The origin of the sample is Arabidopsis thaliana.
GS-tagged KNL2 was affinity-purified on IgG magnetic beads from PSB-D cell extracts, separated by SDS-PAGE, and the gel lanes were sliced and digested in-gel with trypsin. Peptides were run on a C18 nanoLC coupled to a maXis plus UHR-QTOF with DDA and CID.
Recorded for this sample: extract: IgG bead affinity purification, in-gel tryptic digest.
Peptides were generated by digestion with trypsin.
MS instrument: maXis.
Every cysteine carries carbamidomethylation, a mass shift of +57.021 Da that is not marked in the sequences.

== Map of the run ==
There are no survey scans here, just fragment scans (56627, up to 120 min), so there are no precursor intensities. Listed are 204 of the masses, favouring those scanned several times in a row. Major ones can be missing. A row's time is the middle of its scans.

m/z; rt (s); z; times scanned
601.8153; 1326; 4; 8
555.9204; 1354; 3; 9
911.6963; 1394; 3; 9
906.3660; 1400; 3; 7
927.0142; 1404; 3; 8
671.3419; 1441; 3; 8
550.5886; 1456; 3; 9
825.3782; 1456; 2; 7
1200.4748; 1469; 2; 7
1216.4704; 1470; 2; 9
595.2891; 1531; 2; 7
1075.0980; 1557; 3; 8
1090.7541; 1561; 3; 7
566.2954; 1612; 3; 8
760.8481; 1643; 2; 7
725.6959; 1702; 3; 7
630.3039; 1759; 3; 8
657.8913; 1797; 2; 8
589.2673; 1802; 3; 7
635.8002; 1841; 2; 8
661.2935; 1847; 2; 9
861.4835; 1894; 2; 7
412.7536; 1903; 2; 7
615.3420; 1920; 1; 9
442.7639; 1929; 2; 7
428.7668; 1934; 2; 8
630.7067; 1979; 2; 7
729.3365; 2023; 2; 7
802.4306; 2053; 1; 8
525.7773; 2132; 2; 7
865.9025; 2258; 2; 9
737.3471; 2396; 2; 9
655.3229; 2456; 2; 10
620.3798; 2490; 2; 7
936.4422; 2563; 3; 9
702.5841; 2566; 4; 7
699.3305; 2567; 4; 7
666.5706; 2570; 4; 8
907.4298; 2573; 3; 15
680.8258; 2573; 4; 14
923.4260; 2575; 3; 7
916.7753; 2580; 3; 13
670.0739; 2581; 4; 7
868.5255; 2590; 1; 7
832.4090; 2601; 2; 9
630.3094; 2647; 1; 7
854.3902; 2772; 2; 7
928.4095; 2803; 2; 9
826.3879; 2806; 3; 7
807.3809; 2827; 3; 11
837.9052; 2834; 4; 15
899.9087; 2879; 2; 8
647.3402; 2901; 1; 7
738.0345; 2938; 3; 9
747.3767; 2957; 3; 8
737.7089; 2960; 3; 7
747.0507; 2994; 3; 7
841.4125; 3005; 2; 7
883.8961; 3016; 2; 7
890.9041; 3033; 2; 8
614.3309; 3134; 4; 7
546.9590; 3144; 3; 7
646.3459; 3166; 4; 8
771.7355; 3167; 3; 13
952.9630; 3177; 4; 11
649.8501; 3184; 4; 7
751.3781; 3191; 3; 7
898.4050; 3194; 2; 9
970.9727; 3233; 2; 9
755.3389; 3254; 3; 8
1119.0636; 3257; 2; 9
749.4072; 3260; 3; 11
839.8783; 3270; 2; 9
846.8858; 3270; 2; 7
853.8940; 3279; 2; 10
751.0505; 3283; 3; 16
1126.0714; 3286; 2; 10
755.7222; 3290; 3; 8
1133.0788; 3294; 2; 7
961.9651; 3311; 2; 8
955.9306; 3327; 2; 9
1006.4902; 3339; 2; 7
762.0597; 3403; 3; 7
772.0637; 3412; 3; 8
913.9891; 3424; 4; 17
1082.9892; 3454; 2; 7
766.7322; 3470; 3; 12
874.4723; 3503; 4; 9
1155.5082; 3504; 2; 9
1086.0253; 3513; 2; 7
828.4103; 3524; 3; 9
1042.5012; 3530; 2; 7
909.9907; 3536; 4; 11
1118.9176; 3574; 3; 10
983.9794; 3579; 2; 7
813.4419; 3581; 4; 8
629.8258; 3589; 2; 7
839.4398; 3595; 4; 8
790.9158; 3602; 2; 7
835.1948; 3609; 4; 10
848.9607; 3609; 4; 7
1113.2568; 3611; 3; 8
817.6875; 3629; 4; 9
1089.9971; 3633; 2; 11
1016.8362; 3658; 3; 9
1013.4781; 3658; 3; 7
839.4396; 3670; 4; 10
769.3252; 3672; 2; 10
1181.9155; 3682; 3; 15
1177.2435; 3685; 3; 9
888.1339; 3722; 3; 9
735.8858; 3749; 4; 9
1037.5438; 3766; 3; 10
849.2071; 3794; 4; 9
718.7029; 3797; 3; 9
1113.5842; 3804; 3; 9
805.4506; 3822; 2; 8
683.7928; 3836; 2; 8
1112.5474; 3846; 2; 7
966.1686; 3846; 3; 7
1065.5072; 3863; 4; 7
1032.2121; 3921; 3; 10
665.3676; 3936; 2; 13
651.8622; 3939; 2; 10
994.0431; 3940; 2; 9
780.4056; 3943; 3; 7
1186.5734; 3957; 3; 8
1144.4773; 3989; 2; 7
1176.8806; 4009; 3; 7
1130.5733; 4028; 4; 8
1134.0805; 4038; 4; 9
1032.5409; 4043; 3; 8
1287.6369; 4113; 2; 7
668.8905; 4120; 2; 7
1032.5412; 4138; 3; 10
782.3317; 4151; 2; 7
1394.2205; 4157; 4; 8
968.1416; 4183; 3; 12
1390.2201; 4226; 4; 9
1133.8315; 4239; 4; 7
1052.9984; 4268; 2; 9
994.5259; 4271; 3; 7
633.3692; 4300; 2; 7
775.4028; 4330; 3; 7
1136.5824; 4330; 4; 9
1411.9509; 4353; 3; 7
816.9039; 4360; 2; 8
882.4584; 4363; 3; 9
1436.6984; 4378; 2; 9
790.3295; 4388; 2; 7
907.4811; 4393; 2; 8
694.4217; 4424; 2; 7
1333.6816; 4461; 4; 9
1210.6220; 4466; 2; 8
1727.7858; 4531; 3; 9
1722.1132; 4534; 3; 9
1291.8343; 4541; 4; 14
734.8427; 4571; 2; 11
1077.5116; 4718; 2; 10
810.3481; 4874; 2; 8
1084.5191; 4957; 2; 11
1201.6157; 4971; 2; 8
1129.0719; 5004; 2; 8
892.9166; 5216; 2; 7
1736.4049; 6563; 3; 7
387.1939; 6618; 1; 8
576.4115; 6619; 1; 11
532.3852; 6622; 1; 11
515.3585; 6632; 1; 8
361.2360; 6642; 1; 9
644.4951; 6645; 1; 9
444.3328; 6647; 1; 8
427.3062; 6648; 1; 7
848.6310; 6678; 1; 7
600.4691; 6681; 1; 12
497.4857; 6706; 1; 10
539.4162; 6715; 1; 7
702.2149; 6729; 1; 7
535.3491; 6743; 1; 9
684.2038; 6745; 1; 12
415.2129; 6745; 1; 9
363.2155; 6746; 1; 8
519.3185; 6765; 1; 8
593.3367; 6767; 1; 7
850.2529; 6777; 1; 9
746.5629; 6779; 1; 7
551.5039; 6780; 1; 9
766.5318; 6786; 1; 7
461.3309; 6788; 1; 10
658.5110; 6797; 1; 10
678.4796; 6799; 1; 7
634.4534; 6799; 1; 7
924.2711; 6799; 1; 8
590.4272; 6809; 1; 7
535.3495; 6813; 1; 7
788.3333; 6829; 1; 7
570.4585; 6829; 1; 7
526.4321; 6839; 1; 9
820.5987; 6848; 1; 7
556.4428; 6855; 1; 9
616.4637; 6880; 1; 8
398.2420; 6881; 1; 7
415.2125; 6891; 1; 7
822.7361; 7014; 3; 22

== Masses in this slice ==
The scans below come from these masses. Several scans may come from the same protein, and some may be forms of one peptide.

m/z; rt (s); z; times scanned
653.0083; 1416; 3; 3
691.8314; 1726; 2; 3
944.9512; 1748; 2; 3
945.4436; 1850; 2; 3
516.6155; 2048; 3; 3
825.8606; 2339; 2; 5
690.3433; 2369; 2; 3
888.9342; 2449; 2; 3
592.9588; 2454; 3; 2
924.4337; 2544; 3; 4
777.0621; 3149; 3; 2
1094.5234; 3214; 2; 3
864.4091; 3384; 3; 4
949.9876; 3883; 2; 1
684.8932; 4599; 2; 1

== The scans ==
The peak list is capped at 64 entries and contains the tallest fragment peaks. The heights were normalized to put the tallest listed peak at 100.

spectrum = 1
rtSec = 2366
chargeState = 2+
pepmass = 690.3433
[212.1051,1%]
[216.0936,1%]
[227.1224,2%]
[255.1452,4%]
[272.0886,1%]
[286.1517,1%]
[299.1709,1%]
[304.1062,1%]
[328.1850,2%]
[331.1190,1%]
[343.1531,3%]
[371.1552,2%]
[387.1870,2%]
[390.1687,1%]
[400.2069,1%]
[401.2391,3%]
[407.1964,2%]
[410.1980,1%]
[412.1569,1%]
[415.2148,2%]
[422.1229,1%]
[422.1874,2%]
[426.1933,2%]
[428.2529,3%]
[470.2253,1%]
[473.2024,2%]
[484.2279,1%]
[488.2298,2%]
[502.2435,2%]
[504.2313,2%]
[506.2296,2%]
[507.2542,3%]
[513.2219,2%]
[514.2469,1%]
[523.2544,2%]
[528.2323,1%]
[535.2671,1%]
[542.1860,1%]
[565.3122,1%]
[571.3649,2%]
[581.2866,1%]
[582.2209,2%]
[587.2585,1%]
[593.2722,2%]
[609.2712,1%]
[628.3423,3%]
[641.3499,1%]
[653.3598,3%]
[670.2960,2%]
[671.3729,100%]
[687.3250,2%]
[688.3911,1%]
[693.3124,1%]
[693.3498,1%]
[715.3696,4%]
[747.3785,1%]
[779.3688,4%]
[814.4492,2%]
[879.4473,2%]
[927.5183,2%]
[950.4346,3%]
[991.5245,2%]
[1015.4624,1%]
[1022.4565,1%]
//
Top hit: DSSVLVSVSSPM[+15.9949]R, good
Explained peaks: {"b3-H2O": 272.0886, "b4-H2O": 371.1552, "y4-H2O": 488.2298, "b5": 502.2435, "y4": 506.2296, "y5": 593.2722, "y6-CH4SO": 628.3423, "y7-CH4SO": 715.3696, "y7": 779.3688, "y9-CH4SO": 927.5183, "y9": 991.5245}

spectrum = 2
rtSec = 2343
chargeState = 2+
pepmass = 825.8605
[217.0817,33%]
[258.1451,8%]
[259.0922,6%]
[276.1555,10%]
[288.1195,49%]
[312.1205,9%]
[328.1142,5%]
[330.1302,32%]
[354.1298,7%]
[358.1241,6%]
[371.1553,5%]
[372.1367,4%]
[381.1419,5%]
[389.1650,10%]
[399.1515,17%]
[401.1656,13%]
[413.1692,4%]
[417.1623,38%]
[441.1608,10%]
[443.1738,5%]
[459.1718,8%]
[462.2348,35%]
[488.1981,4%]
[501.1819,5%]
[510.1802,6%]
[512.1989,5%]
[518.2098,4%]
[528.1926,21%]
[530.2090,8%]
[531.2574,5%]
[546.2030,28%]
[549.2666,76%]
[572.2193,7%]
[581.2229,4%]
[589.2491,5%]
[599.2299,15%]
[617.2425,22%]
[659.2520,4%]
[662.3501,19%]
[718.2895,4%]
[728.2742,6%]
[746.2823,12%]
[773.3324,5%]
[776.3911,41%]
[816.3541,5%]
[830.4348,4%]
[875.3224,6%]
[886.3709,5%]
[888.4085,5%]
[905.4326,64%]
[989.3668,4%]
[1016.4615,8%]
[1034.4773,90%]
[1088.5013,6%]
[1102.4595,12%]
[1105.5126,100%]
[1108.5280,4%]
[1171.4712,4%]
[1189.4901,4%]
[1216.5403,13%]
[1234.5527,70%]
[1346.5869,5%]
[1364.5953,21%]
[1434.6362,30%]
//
Top hit: SEAEEAEENLSWEK, firm
Explained peaks: {"b2": 217.0817, "y2-H2O": 258.1451, "EE internal": 259.0922, "y2": 276.1555, "b3": 288.1195, "EAE-H2O internal": 312.1205, "EAE internal": 330.1302, "a4": 389.1650, "b4-H2O": 399.1515, "AEEA internal": 401.1656, "b4": 417.1623, "EAEE internal": 459.1718, "y3": 462.2348, "a5": 518.2098, "b5-H2O": 528.1926, "y4-H2O": 531.2574, "b5": 546.2030, "y4": 549.2666, "a6": 589.2491, "b6-H2O": 599.2299, "b6": 617.2425, "y5": 662.3501, "a7": 718.2895, "b7-H2O": 728.2742, "b7": 746.2823, "y13-H2O++": 773.3324, "y6": 776.3911, "b8": 875.3224, "y7-NH3": 888.4085, "y7": 905.4326, "b9": 989.3668, "y8-H2O": 1016.4615, "y8": 1034.4773, "b10": 1102.4595, "y9": 1105.5126, "b11-H2O": 1171.4712, "b11": 1189.4901, "y10-H2O": 1216.5403, "y10": 1234.5527, "y11-NH3": 1346.5869, "y12": 1434.6362}

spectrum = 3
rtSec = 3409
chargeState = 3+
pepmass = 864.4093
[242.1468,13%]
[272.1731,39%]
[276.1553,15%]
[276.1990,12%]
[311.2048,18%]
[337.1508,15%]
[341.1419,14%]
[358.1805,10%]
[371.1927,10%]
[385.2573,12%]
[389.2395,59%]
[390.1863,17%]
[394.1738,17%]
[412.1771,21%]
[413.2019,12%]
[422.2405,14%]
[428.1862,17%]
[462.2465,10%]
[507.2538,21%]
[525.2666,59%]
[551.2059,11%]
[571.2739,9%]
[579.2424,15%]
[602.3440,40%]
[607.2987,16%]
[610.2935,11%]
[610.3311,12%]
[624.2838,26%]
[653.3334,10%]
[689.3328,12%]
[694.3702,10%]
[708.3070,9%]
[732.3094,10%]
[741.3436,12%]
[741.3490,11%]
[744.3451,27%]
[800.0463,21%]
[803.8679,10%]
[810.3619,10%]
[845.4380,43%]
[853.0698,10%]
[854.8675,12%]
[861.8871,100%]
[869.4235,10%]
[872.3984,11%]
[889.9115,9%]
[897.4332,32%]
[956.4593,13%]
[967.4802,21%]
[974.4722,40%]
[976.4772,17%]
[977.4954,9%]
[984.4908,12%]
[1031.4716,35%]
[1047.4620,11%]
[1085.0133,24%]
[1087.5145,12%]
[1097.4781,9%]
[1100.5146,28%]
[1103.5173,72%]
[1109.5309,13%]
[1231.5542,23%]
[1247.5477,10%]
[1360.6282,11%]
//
Top hit: EASALRDELDM[+15.9949]LQEENENVLEK, firm
Explained peaks: {"y2": 276.1553, "b4-H2O": 341.1419, "LQE internal": 371.1927, "y3": 389.2395, "b8-NH3++": 428.1862, "y5": 602.3440, "y10-H2O++": 607.2987, "b6-H2O": 610.3311, "b11++": 624.2838, "y13++": 803.8679, "y7": 845.4380, "b8": 872.3984, "y8-H2O": 956.4593, "b9-H2O": 967.4802, "y8": 974.4722, "b10": 1100.5146, "y9": 1103.5173, "y10": 1231.5542, "b11": 1247.5477, "b12": 1360.6282}

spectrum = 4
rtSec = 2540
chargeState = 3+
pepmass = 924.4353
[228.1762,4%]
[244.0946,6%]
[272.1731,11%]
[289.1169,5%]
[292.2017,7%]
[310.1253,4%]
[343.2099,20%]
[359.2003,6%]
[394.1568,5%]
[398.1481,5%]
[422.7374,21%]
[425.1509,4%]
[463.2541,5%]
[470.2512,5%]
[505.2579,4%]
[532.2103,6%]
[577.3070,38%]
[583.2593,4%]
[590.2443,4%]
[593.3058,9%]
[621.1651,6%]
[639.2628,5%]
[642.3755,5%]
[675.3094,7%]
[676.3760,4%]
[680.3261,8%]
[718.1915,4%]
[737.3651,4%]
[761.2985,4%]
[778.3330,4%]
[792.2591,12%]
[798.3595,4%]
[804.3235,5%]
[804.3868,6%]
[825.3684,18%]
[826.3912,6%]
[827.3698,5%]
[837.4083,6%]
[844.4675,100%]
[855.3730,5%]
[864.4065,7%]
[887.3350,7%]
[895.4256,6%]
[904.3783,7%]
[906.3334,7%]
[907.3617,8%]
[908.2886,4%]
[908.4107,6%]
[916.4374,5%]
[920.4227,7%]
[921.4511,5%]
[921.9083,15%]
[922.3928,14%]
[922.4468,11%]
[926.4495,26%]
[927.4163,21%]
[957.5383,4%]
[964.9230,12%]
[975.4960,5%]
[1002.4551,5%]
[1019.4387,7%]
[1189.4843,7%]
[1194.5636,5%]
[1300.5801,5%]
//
Top hit: HAPSSISSTGSNSSN[+0.9840]GNNNLPAVSFAPR, tentative; or HAPSSISSTGSNSSNGNNN[+0.9840]LPAVSFAPR, speculative; or HAPSSISSTGSNSSNGN[+0.9840]NNLPAVSFAPR, speculative; or HAPSSISSTGSNSSNGNN[+0.9840]NLPAVSFAPR, speculative
Explained peaks under the best match: {"y2": 272.1731, "SNS internal": 289.1169, "y3": 343.2099, "y8++": 422.7374, "y5": 577.3070, "b6": 593.3058, "y6": 676.3760, "b7": 680.3261, "y8": 844.4675, "y9": 957.5383, "b14": 1300.5801}

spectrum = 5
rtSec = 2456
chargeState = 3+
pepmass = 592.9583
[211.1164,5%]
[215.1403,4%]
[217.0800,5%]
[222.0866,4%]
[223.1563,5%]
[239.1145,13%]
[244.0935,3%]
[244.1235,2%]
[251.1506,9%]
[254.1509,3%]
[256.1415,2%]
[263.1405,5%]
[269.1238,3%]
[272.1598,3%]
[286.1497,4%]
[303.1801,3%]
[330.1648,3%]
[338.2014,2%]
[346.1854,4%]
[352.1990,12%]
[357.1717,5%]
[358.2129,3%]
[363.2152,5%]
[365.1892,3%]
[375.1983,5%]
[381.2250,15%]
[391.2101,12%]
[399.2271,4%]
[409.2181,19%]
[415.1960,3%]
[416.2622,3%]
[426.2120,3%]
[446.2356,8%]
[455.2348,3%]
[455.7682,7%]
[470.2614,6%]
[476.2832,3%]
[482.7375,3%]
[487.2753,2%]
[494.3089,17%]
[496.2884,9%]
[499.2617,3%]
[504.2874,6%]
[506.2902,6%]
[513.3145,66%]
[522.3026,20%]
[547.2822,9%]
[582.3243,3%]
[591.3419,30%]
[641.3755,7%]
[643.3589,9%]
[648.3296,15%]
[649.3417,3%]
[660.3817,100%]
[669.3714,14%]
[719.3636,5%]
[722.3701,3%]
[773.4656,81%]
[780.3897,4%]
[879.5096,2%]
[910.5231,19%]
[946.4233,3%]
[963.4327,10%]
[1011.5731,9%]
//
Top hit: SELENLKDEATTAAER, good
Explained peaks: {"b2": 217.0800, "y2-H2O": 286.1497, "b3": 330.1648, "y3": 375.1983, "y4": 446.2356, "y5": 547.2822, "y6": 648.3296, "y7": 719.3636, "y9": 963.4327}

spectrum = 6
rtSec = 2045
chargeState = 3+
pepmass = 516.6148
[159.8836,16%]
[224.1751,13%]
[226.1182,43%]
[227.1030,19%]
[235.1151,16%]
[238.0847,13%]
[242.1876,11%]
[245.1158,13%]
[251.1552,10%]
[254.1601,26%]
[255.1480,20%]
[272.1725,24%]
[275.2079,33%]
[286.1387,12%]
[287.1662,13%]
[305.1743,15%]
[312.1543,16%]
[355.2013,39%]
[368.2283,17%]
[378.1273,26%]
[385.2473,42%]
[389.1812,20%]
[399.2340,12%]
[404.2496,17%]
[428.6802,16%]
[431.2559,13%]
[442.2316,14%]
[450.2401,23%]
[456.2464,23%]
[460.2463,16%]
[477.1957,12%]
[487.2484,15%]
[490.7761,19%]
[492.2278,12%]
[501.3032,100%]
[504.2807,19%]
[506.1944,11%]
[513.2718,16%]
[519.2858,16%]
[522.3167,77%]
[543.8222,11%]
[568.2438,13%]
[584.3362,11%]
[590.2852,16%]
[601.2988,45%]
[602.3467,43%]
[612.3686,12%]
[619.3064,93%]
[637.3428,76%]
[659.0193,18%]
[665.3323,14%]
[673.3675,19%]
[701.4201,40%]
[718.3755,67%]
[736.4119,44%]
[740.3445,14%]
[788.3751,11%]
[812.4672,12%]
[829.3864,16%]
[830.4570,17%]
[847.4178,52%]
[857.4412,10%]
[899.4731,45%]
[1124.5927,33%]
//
Top hit: KIDFDVEVTPEKK, firm
Explained peaks: {"b2-H2O": 224.1751, "b2": 242.1876, "y4++": 251.1552, "y2": 275.2079, "DFD internal": 378.1273, "y3": 404.2496, "TPEK internal": 456.2464, "DFDV internal": 477.1957, "b4-NH3": 487.2484, "y4": 501.3032, "b4": 504.2807, "y5-H2O": 584.3362, "b5-H2O": 601.2988, "y5": 602.3467, "b5": 619.3064, "y6": 701.4201, "b6": 718.3755, "y7": 830.4570, "b7": 847.4178}
Likely co-fragmented peptide: AIIKPQYVDHIPR/3 at m/z 517.30, with y2 272.1725, y4 522.3167, y5 637.3428, y6 736.4119, y7 899.4731

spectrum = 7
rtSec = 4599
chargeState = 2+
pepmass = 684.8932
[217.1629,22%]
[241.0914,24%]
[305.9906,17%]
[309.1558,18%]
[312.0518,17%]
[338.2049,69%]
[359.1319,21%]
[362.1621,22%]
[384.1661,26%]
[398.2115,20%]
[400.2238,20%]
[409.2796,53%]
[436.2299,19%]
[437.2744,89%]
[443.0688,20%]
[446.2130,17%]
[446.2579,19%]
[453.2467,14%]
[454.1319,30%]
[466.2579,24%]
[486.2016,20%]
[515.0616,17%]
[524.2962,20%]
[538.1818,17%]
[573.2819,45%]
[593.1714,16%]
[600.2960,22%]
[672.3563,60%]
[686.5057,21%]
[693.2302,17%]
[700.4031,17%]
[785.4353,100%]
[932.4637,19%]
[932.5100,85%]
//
Top hit: [-17.0265]-QLIVFLVHNFR, firm
Explained peaks: {"b3": 338.2049, "a4": 409.2796, "y3": 436.2299, "b4": 437.2744, "b9++": 524.2962, "y4": 573.2819, "y5": 672.3563, "y6": 785.4353, "y7": 932.5100}

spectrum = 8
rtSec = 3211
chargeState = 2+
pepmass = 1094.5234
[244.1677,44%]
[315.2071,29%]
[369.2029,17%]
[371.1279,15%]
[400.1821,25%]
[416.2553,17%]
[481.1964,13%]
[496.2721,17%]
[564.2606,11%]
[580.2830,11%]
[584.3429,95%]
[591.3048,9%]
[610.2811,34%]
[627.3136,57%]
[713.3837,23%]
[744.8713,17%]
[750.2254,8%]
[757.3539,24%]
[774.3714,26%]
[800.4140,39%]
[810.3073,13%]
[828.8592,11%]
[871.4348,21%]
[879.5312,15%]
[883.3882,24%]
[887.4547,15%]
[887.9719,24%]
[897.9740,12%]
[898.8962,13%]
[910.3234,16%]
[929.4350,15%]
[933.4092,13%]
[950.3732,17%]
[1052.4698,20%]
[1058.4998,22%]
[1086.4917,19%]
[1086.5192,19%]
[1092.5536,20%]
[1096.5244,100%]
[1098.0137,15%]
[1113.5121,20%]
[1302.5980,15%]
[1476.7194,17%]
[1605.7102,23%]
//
Top hit: GGAVDLNFLNEEESEPATAPK, firm
Explained peaks: {"y2": 244.1677, "y3": 315.2071, "b5": 400.1821, "y4": 416.2553, "y6": 584.3429, "b7-NH3": 610.2811, "b7": 627.3136, "y7": 713.3837, "b8-NH3": 757.3539, "b8": 774.3714, "y8": 800.4140, "b9": 887.4547, "y10": 1058.4998, "b11-NH3": 1113.5121}

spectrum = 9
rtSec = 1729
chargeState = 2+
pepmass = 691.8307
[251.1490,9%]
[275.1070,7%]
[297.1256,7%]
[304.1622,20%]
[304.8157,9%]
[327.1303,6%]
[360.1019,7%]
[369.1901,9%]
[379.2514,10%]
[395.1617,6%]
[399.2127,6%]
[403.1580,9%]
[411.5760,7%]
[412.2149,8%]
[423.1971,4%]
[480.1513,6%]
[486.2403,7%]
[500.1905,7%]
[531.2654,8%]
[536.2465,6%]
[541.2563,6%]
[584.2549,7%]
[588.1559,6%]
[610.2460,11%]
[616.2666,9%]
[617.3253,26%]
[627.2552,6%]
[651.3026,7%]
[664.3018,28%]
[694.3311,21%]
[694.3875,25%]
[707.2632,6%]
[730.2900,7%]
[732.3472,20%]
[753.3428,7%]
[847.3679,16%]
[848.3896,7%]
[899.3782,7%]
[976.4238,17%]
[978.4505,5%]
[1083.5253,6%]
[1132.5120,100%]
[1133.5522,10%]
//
Top hit: LHGVEDDIAEER, firm
Explained peaks: {"b2": 251.1490, "y2": 304.1622, "EDD internal": 360.1019, "HGVE internal": 423.1971, "y4-H2O": 486.2403, "y5": 617.3253, "b6": 651.3026, "y6": 732.3472, "y7": 847.3679, "y8": 976.4238, "y10": 1132.5120}

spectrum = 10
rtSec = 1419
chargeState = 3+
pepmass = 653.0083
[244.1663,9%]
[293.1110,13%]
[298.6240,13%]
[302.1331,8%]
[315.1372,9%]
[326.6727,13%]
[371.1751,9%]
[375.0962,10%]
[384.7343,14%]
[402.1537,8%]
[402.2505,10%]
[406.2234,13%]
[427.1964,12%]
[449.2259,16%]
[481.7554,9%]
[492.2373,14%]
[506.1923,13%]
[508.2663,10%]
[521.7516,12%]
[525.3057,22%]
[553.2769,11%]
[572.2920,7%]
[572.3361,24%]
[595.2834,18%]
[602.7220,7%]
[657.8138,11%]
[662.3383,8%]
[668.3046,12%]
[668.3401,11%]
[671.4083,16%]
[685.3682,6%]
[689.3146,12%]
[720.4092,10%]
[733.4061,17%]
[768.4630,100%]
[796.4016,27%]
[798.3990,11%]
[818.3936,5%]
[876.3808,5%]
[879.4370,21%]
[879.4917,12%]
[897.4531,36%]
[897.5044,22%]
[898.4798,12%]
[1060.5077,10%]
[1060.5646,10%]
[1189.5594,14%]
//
Top hit: KPM[+15.9949]PTPQTYEPVEAKPK, firm
Explained peaks: {"y2": 244.1663, "YE internal": 293.1110, "y7++": 384.7343, "b8++": 449.2259, "b9-H2O++": 521.7516, "PVEAK internal": 525.3057, "b5-H2O": 553.2769, "y5": 572.3361, "b10++": 595.2834, "PM[+15.9949]PTPQ internal": 668.3046, "b6": 668.3401, "y6": 671.4083, "y7": 768.4630, "b7": 796.4016, "b8-H2O": 879.4370, "y8-H2O": 879.4917, "b8": 897.4531, "y8": 897.5044, "b9": 1060.5077, "y9": 1060.5646, "b10": 1189.5594}

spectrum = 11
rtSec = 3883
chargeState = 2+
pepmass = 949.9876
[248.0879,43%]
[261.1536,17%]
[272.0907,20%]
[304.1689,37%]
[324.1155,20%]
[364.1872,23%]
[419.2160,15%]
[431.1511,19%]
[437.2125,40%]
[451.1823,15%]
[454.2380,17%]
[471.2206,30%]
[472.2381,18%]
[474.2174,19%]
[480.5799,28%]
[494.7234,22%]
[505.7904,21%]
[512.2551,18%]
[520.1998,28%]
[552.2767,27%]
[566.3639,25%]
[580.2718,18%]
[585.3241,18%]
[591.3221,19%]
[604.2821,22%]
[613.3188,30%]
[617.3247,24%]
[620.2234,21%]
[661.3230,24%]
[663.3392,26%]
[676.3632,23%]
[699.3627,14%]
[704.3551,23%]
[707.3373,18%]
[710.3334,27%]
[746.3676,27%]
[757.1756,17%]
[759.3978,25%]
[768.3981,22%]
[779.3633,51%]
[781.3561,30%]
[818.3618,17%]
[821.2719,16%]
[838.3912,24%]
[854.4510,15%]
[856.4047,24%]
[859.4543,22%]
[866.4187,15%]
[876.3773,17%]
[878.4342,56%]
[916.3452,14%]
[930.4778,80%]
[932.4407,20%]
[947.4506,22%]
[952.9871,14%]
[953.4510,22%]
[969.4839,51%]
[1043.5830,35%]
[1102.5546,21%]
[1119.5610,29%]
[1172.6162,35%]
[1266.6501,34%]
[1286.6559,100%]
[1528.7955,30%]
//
Top hit: AEGLEINEIALEELAER, firm
Explained peaks: {"a6": 585.3241, "b6": 613.3188, "y5": 617.3247, "b7-NH3": 710.3334, "y6": 746.3676, "b8-H2O": 838.3912, "b8": 856.4047, "y7": 859.4543, "y8": 930.4778, "b9": 969.4839, "y9": 1043.5830, "y10": 1172.6162, "y11": 1286.6559, "y13": 1528.7955}

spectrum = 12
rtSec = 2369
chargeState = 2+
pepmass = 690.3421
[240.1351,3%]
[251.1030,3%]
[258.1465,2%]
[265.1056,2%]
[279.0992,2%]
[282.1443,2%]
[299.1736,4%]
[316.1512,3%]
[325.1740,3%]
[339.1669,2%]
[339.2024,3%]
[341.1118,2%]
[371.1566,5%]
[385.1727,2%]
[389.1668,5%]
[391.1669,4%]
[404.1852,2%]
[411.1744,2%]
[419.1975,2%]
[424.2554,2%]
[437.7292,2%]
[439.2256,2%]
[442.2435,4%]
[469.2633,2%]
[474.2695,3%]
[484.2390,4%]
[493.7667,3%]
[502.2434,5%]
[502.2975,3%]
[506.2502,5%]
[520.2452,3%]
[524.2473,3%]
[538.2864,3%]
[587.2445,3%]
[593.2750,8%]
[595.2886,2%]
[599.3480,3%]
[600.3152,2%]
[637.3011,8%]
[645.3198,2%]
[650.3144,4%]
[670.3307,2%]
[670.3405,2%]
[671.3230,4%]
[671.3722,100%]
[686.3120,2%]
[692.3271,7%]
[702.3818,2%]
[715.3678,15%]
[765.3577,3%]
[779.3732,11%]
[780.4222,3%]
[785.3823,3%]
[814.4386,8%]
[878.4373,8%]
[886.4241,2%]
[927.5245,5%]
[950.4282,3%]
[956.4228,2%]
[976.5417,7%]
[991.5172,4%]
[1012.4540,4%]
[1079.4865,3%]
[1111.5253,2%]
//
Same precursor as scan 1 and at about the same time. The peaks in common include scan 1's b5, y5, y7 and y9.
Top hit: DSSVLVSVSSPM[+15.9949]R, good
Explained peaks: {"b4-H2O": 371.1566, "b4": 389.1668, "b5-H2O": 484.2390, "b5": 502.2434, "y5": 593.2750, "b7-H2O": 670.3405, "y6": 692.3271, "y7-CH4SO": 715.3678, "y7": 779.3732, "y8-CH4SO": 814.4386, "y8": 878.4373, "y9-CH4SO": 927.5245, "y9": 991.5172}

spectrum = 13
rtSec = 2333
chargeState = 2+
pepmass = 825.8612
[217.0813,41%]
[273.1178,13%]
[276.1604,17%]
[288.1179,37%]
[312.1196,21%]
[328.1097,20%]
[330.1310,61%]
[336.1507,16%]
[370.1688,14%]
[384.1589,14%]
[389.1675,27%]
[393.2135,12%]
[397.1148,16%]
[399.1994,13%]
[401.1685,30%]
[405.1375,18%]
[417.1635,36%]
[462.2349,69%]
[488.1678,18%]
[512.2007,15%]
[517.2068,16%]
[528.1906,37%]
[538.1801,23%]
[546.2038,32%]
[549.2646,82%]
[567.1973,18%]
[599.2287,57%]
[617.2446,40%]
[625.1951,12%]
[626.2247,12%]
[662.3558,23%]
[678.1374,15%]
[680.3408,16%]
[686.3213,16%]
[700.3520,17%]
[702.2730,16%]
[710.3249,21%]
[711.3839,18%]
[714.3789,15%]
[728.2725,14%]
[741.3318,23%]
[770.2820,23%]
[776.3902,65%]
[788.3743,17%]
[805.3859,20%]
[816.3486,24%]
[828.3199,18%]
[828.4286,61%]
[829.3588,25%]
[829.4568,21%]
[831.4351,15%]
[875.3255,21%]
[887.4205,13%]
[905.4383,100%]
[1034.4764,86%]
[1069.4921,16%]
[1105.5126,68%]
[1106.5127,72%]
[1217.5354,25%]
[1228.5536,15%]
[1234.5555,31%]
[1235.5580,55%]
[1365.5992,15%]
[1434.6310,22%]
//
The same precursor as scan 2 and at about the same time. Recurring here: scan 2's y4, y5, y6, y7, y8, y9, y10 and y12.
Top hit: SEAEEAEENLSWEK, firm
Explained peaks: {"b2": 217.0813, "b3": 288.1179, "EAE-H2O internal": 312.1196, "EAE internal": 330.1310, "a4": 389.1675, "AEEA internal": 401.1685, "b4": 417.1635, "y3": 462.2349, "b5-H2O": 528.1906, "b5": 546.2038, "y4": 549.2646, "b6-H2O": 599.2287, "b6": 617.2446, "y5": 662.3558, "b7-H2O": 728.2725, "y6": 776.3902, "b8": 875.3255, "y7-H2O": 887.4205, "y7": 905.4383, "y8": 1034.4764, "y9": 1105.5126, "y9 iso1": 1106.5127, "y10-NH3": 1217.5354, "y10": 1234.5555, "y12": 1434.6310}

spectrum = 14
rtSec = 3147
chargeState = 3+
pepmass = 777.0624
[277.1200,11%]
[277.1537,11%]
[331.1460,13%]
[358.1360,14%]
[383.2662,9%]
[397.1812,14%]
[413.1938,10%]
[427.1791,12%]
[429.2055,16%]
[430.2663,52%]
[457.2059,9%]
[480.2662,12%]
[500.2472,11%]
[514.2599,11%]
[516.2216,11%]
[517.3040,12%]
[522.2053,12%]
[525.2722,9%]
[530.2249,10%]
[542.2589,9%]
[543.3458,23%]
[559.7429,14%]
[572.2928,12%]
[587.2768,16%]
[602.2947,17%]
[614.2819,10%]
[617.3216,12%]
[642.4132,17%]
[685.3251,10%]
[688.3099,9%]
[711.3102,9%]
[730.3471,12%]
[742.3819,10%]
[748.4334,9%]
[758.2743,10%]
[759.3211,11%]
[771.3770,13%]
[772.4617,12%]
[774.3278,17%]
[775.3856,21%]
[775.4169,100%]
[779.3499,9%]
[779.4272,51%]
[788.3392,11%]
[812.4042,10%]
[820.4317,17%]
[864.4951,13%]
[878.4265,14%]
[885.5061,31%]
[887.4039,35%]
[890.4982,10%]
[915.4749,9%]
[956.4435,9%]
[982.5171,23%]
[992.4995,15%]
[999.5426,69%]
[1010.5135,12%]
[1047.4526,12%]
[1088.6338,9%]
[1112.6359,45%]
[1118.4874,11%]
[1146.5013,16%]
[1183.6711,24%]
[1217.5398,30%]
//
Top hit: SNDVEKDVCVAINNEVISPVK, firm
Explained peaks: {"NNE internal": 358.1360, "y4": 430.2663, "NNEV internal": 457.2059, "y5": 543.3458, "y6": 642.4132, "precursor-NH3+++": 771.3770, "b7": 788.3392, "y15-NH3++": 820.4317, "y8": 885.5061, "b8": 887.4039, "y9-NH3": 982.5171, "y9": 999.5426, "b9": 1047.4526, "y10": 1112.6359, "b10": 1146.5013, "y11": 1183.6711, "b11": 1217.5398}

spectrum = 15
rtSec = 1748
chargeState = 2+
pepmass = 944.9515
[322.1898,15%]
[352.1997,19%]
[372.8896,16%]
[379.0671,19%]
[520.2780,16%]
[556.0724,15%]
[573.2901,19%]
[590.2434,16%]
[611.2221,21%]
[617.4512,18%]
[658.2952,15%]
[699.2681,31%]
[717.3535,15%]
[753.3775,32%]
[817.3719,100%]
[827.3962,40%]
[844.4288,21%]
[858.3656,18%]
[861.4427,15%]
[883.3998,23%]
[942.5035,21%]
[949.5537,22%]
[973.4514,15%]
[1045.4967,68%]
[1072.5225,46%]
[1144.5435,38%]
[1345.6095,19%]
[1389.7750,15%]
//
Top hit: TLQSNSNVVEPM[+15.9949]NHFR, good
Explained peaks: {"y2": 322.1898, "y4": 573.2901, "y6-CH4SO": 753.3775, "y6": 817.3719, "b8-NH3": 827.3962, "b8": 844.4288, "y8": 1045.4967, "b10": 1072.5225, "y9": 1144.5435, "y11": 1345.6095}

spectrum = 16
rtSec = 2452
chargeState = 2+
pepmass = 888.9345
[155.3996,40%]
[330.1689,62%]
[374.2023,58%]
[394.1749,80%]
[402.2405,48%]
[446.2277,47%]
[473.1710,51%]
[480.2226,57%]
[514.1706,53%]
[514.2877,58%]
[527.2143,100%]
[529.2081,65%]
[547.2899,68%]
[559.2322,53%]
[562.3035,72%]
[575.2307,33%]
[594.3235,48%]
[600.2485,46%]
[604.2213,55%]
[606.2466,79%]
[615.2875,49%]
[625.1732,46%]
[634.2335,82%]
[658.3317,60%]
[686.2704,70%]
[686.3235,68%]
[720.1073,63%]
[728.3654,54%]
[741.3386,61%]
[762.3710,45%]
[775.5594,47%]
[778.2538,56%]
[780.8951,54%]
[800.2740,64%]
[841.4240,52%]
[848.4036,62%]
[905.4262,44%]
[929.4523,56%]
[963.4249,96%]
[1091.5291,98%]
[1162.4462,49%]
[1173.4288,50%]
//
The same neutral mass as scan 5, in a different charge state and at about the same time. Recurring here: scan 5's b3, y4, y5 and y9.
Top hit: SELENLKDEATTAAER, good
Explained peaks: {"b3": 330.1689, "y4": 446.2277, "y5": 547.2899, "b6": 686.3235, "b14-H2O++": 728.3654, "y14++": 780.8951, "y8": 848.4036, "b8": 929.4523, "y9": 963.4249, "y10": 1091.5291}

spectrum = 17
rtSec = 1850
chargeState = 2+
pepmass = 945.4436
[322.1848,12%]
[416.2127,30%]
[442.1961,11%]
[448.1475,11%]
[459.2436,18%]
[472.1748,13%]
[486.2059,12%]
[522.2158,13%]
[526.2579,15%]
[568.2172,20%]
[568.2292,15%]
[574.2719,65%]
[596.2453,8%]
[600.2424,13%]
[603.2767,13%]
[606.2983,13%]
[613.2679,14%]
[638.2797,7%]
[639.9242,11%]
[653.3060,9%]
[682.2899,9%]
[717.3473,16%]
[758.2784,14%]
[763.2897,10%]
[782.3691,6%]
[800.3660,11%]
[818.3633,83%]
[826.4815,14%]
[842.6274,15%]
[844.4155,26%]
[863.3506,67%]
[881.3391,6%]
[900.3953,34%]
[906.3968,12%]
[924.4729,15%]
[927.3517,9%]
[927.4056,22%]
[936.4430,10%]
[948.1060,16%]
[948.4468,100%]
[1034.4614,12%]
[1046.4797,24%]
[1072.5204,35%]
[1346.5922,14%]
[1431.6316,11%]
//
Compared with scan 15, this peptide measures about 0.98 Da heavier. Recurring here: that scan's b8, b10 and y2. Shifted by that mass: that scan's y4 to 574.2719, y6 to 818.3633, y8 to 1046.4797, y11 to 1346.5922.
Top hit: TLQSNSNVVEPM[+15.9949]N[+0.9840]HFR, fair
Explained peaks: {"y2": 322.1848, "y3": 459.2436, "b5-H2O": 526.2579, "y4": 574.2719, "y6": 818.3633, "b8": 844.4155, "precursor-H2O++": 936.4430, "y8": 1046.4797, "b10": 1072.5204, "y11": 1346.5922, "b13": 1431.6316}

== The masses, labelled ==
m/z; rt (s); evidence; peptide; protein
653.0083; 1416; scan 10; KPM[+15.9949]PTPQTYEPVEAKPK; DUF7081 domain-containing protein (A0A5S9XF08)
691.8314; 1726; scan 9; LHGVEDDIAEER; SCD2
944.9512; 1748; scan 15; TLQSNSNVVEPM[+15.9949]NHFR; KNL2
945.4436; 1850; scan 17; TLQSNSNVVEPM[+15.9949]N[+0.9840]HFR (uncertain); KNL2, if the peptide is right
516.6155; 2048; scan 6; KIDFDVEVTPEKK; KNL2
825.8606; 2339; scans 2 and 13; SEAEEAEENLSWEK; KNL2
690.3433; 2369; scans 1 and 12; DSSVLVSVSSPM[+15.9949]R; DUF7081 domain-containing protein (A0A5S9XF08)
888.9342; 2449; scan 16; SELENLKDEATTAAER; SCD2
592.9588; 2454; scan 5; SELENLKDEATTAAER; SCD2
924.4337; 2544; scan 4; HAPSSISSTGSNSSN[+0.9840]GNNNLPAVSFAPR (uncertain); SCD2
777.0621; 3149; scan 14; SNDVEKDVCVAINNEVISPVK; KNL2
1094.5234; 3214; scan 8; GGAVDLNFLNEEESEPATAPK; DUF7081 domain-containing protein (A0A5S9XF08)
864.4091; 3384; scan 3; EASALRDELDM[+15.9949]LQEENENVLEK; SCD2
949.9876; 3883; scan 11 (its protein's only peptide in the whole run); AEGLEINEIALEELAER; RFC1 (rests on one peptide)
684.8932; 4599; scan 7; [-17.0265]-QLIVFLVHNFR; VAC14

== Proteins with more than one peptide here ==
- Scans 1, 8, 10 and 12: 3 peptides of DUF7081 domain-containing protein (At3g22520, A0A5S9XF08). These scans cover residues 241-257, 300-320 and 386-398 of its 600 residues.
- Scans 2, 6, 13, 14 and 15: 4 peptides of Kinetochore-associated protein KNL-2 homolog (KNL2, F4KCE9). These scans cover residues 404-424, 478-507 and 511-523 of its 598 residues. Scan 17 may belong here too.
- Scans 3, 4, 5, 9 and 16: 4 peptides of Coiled-coil domain-containing protein SCD2 (SCD2, Q8RWD5). These scans cover residues 98-125, 213-234, 303-318 and 503-514 of its 577 residues.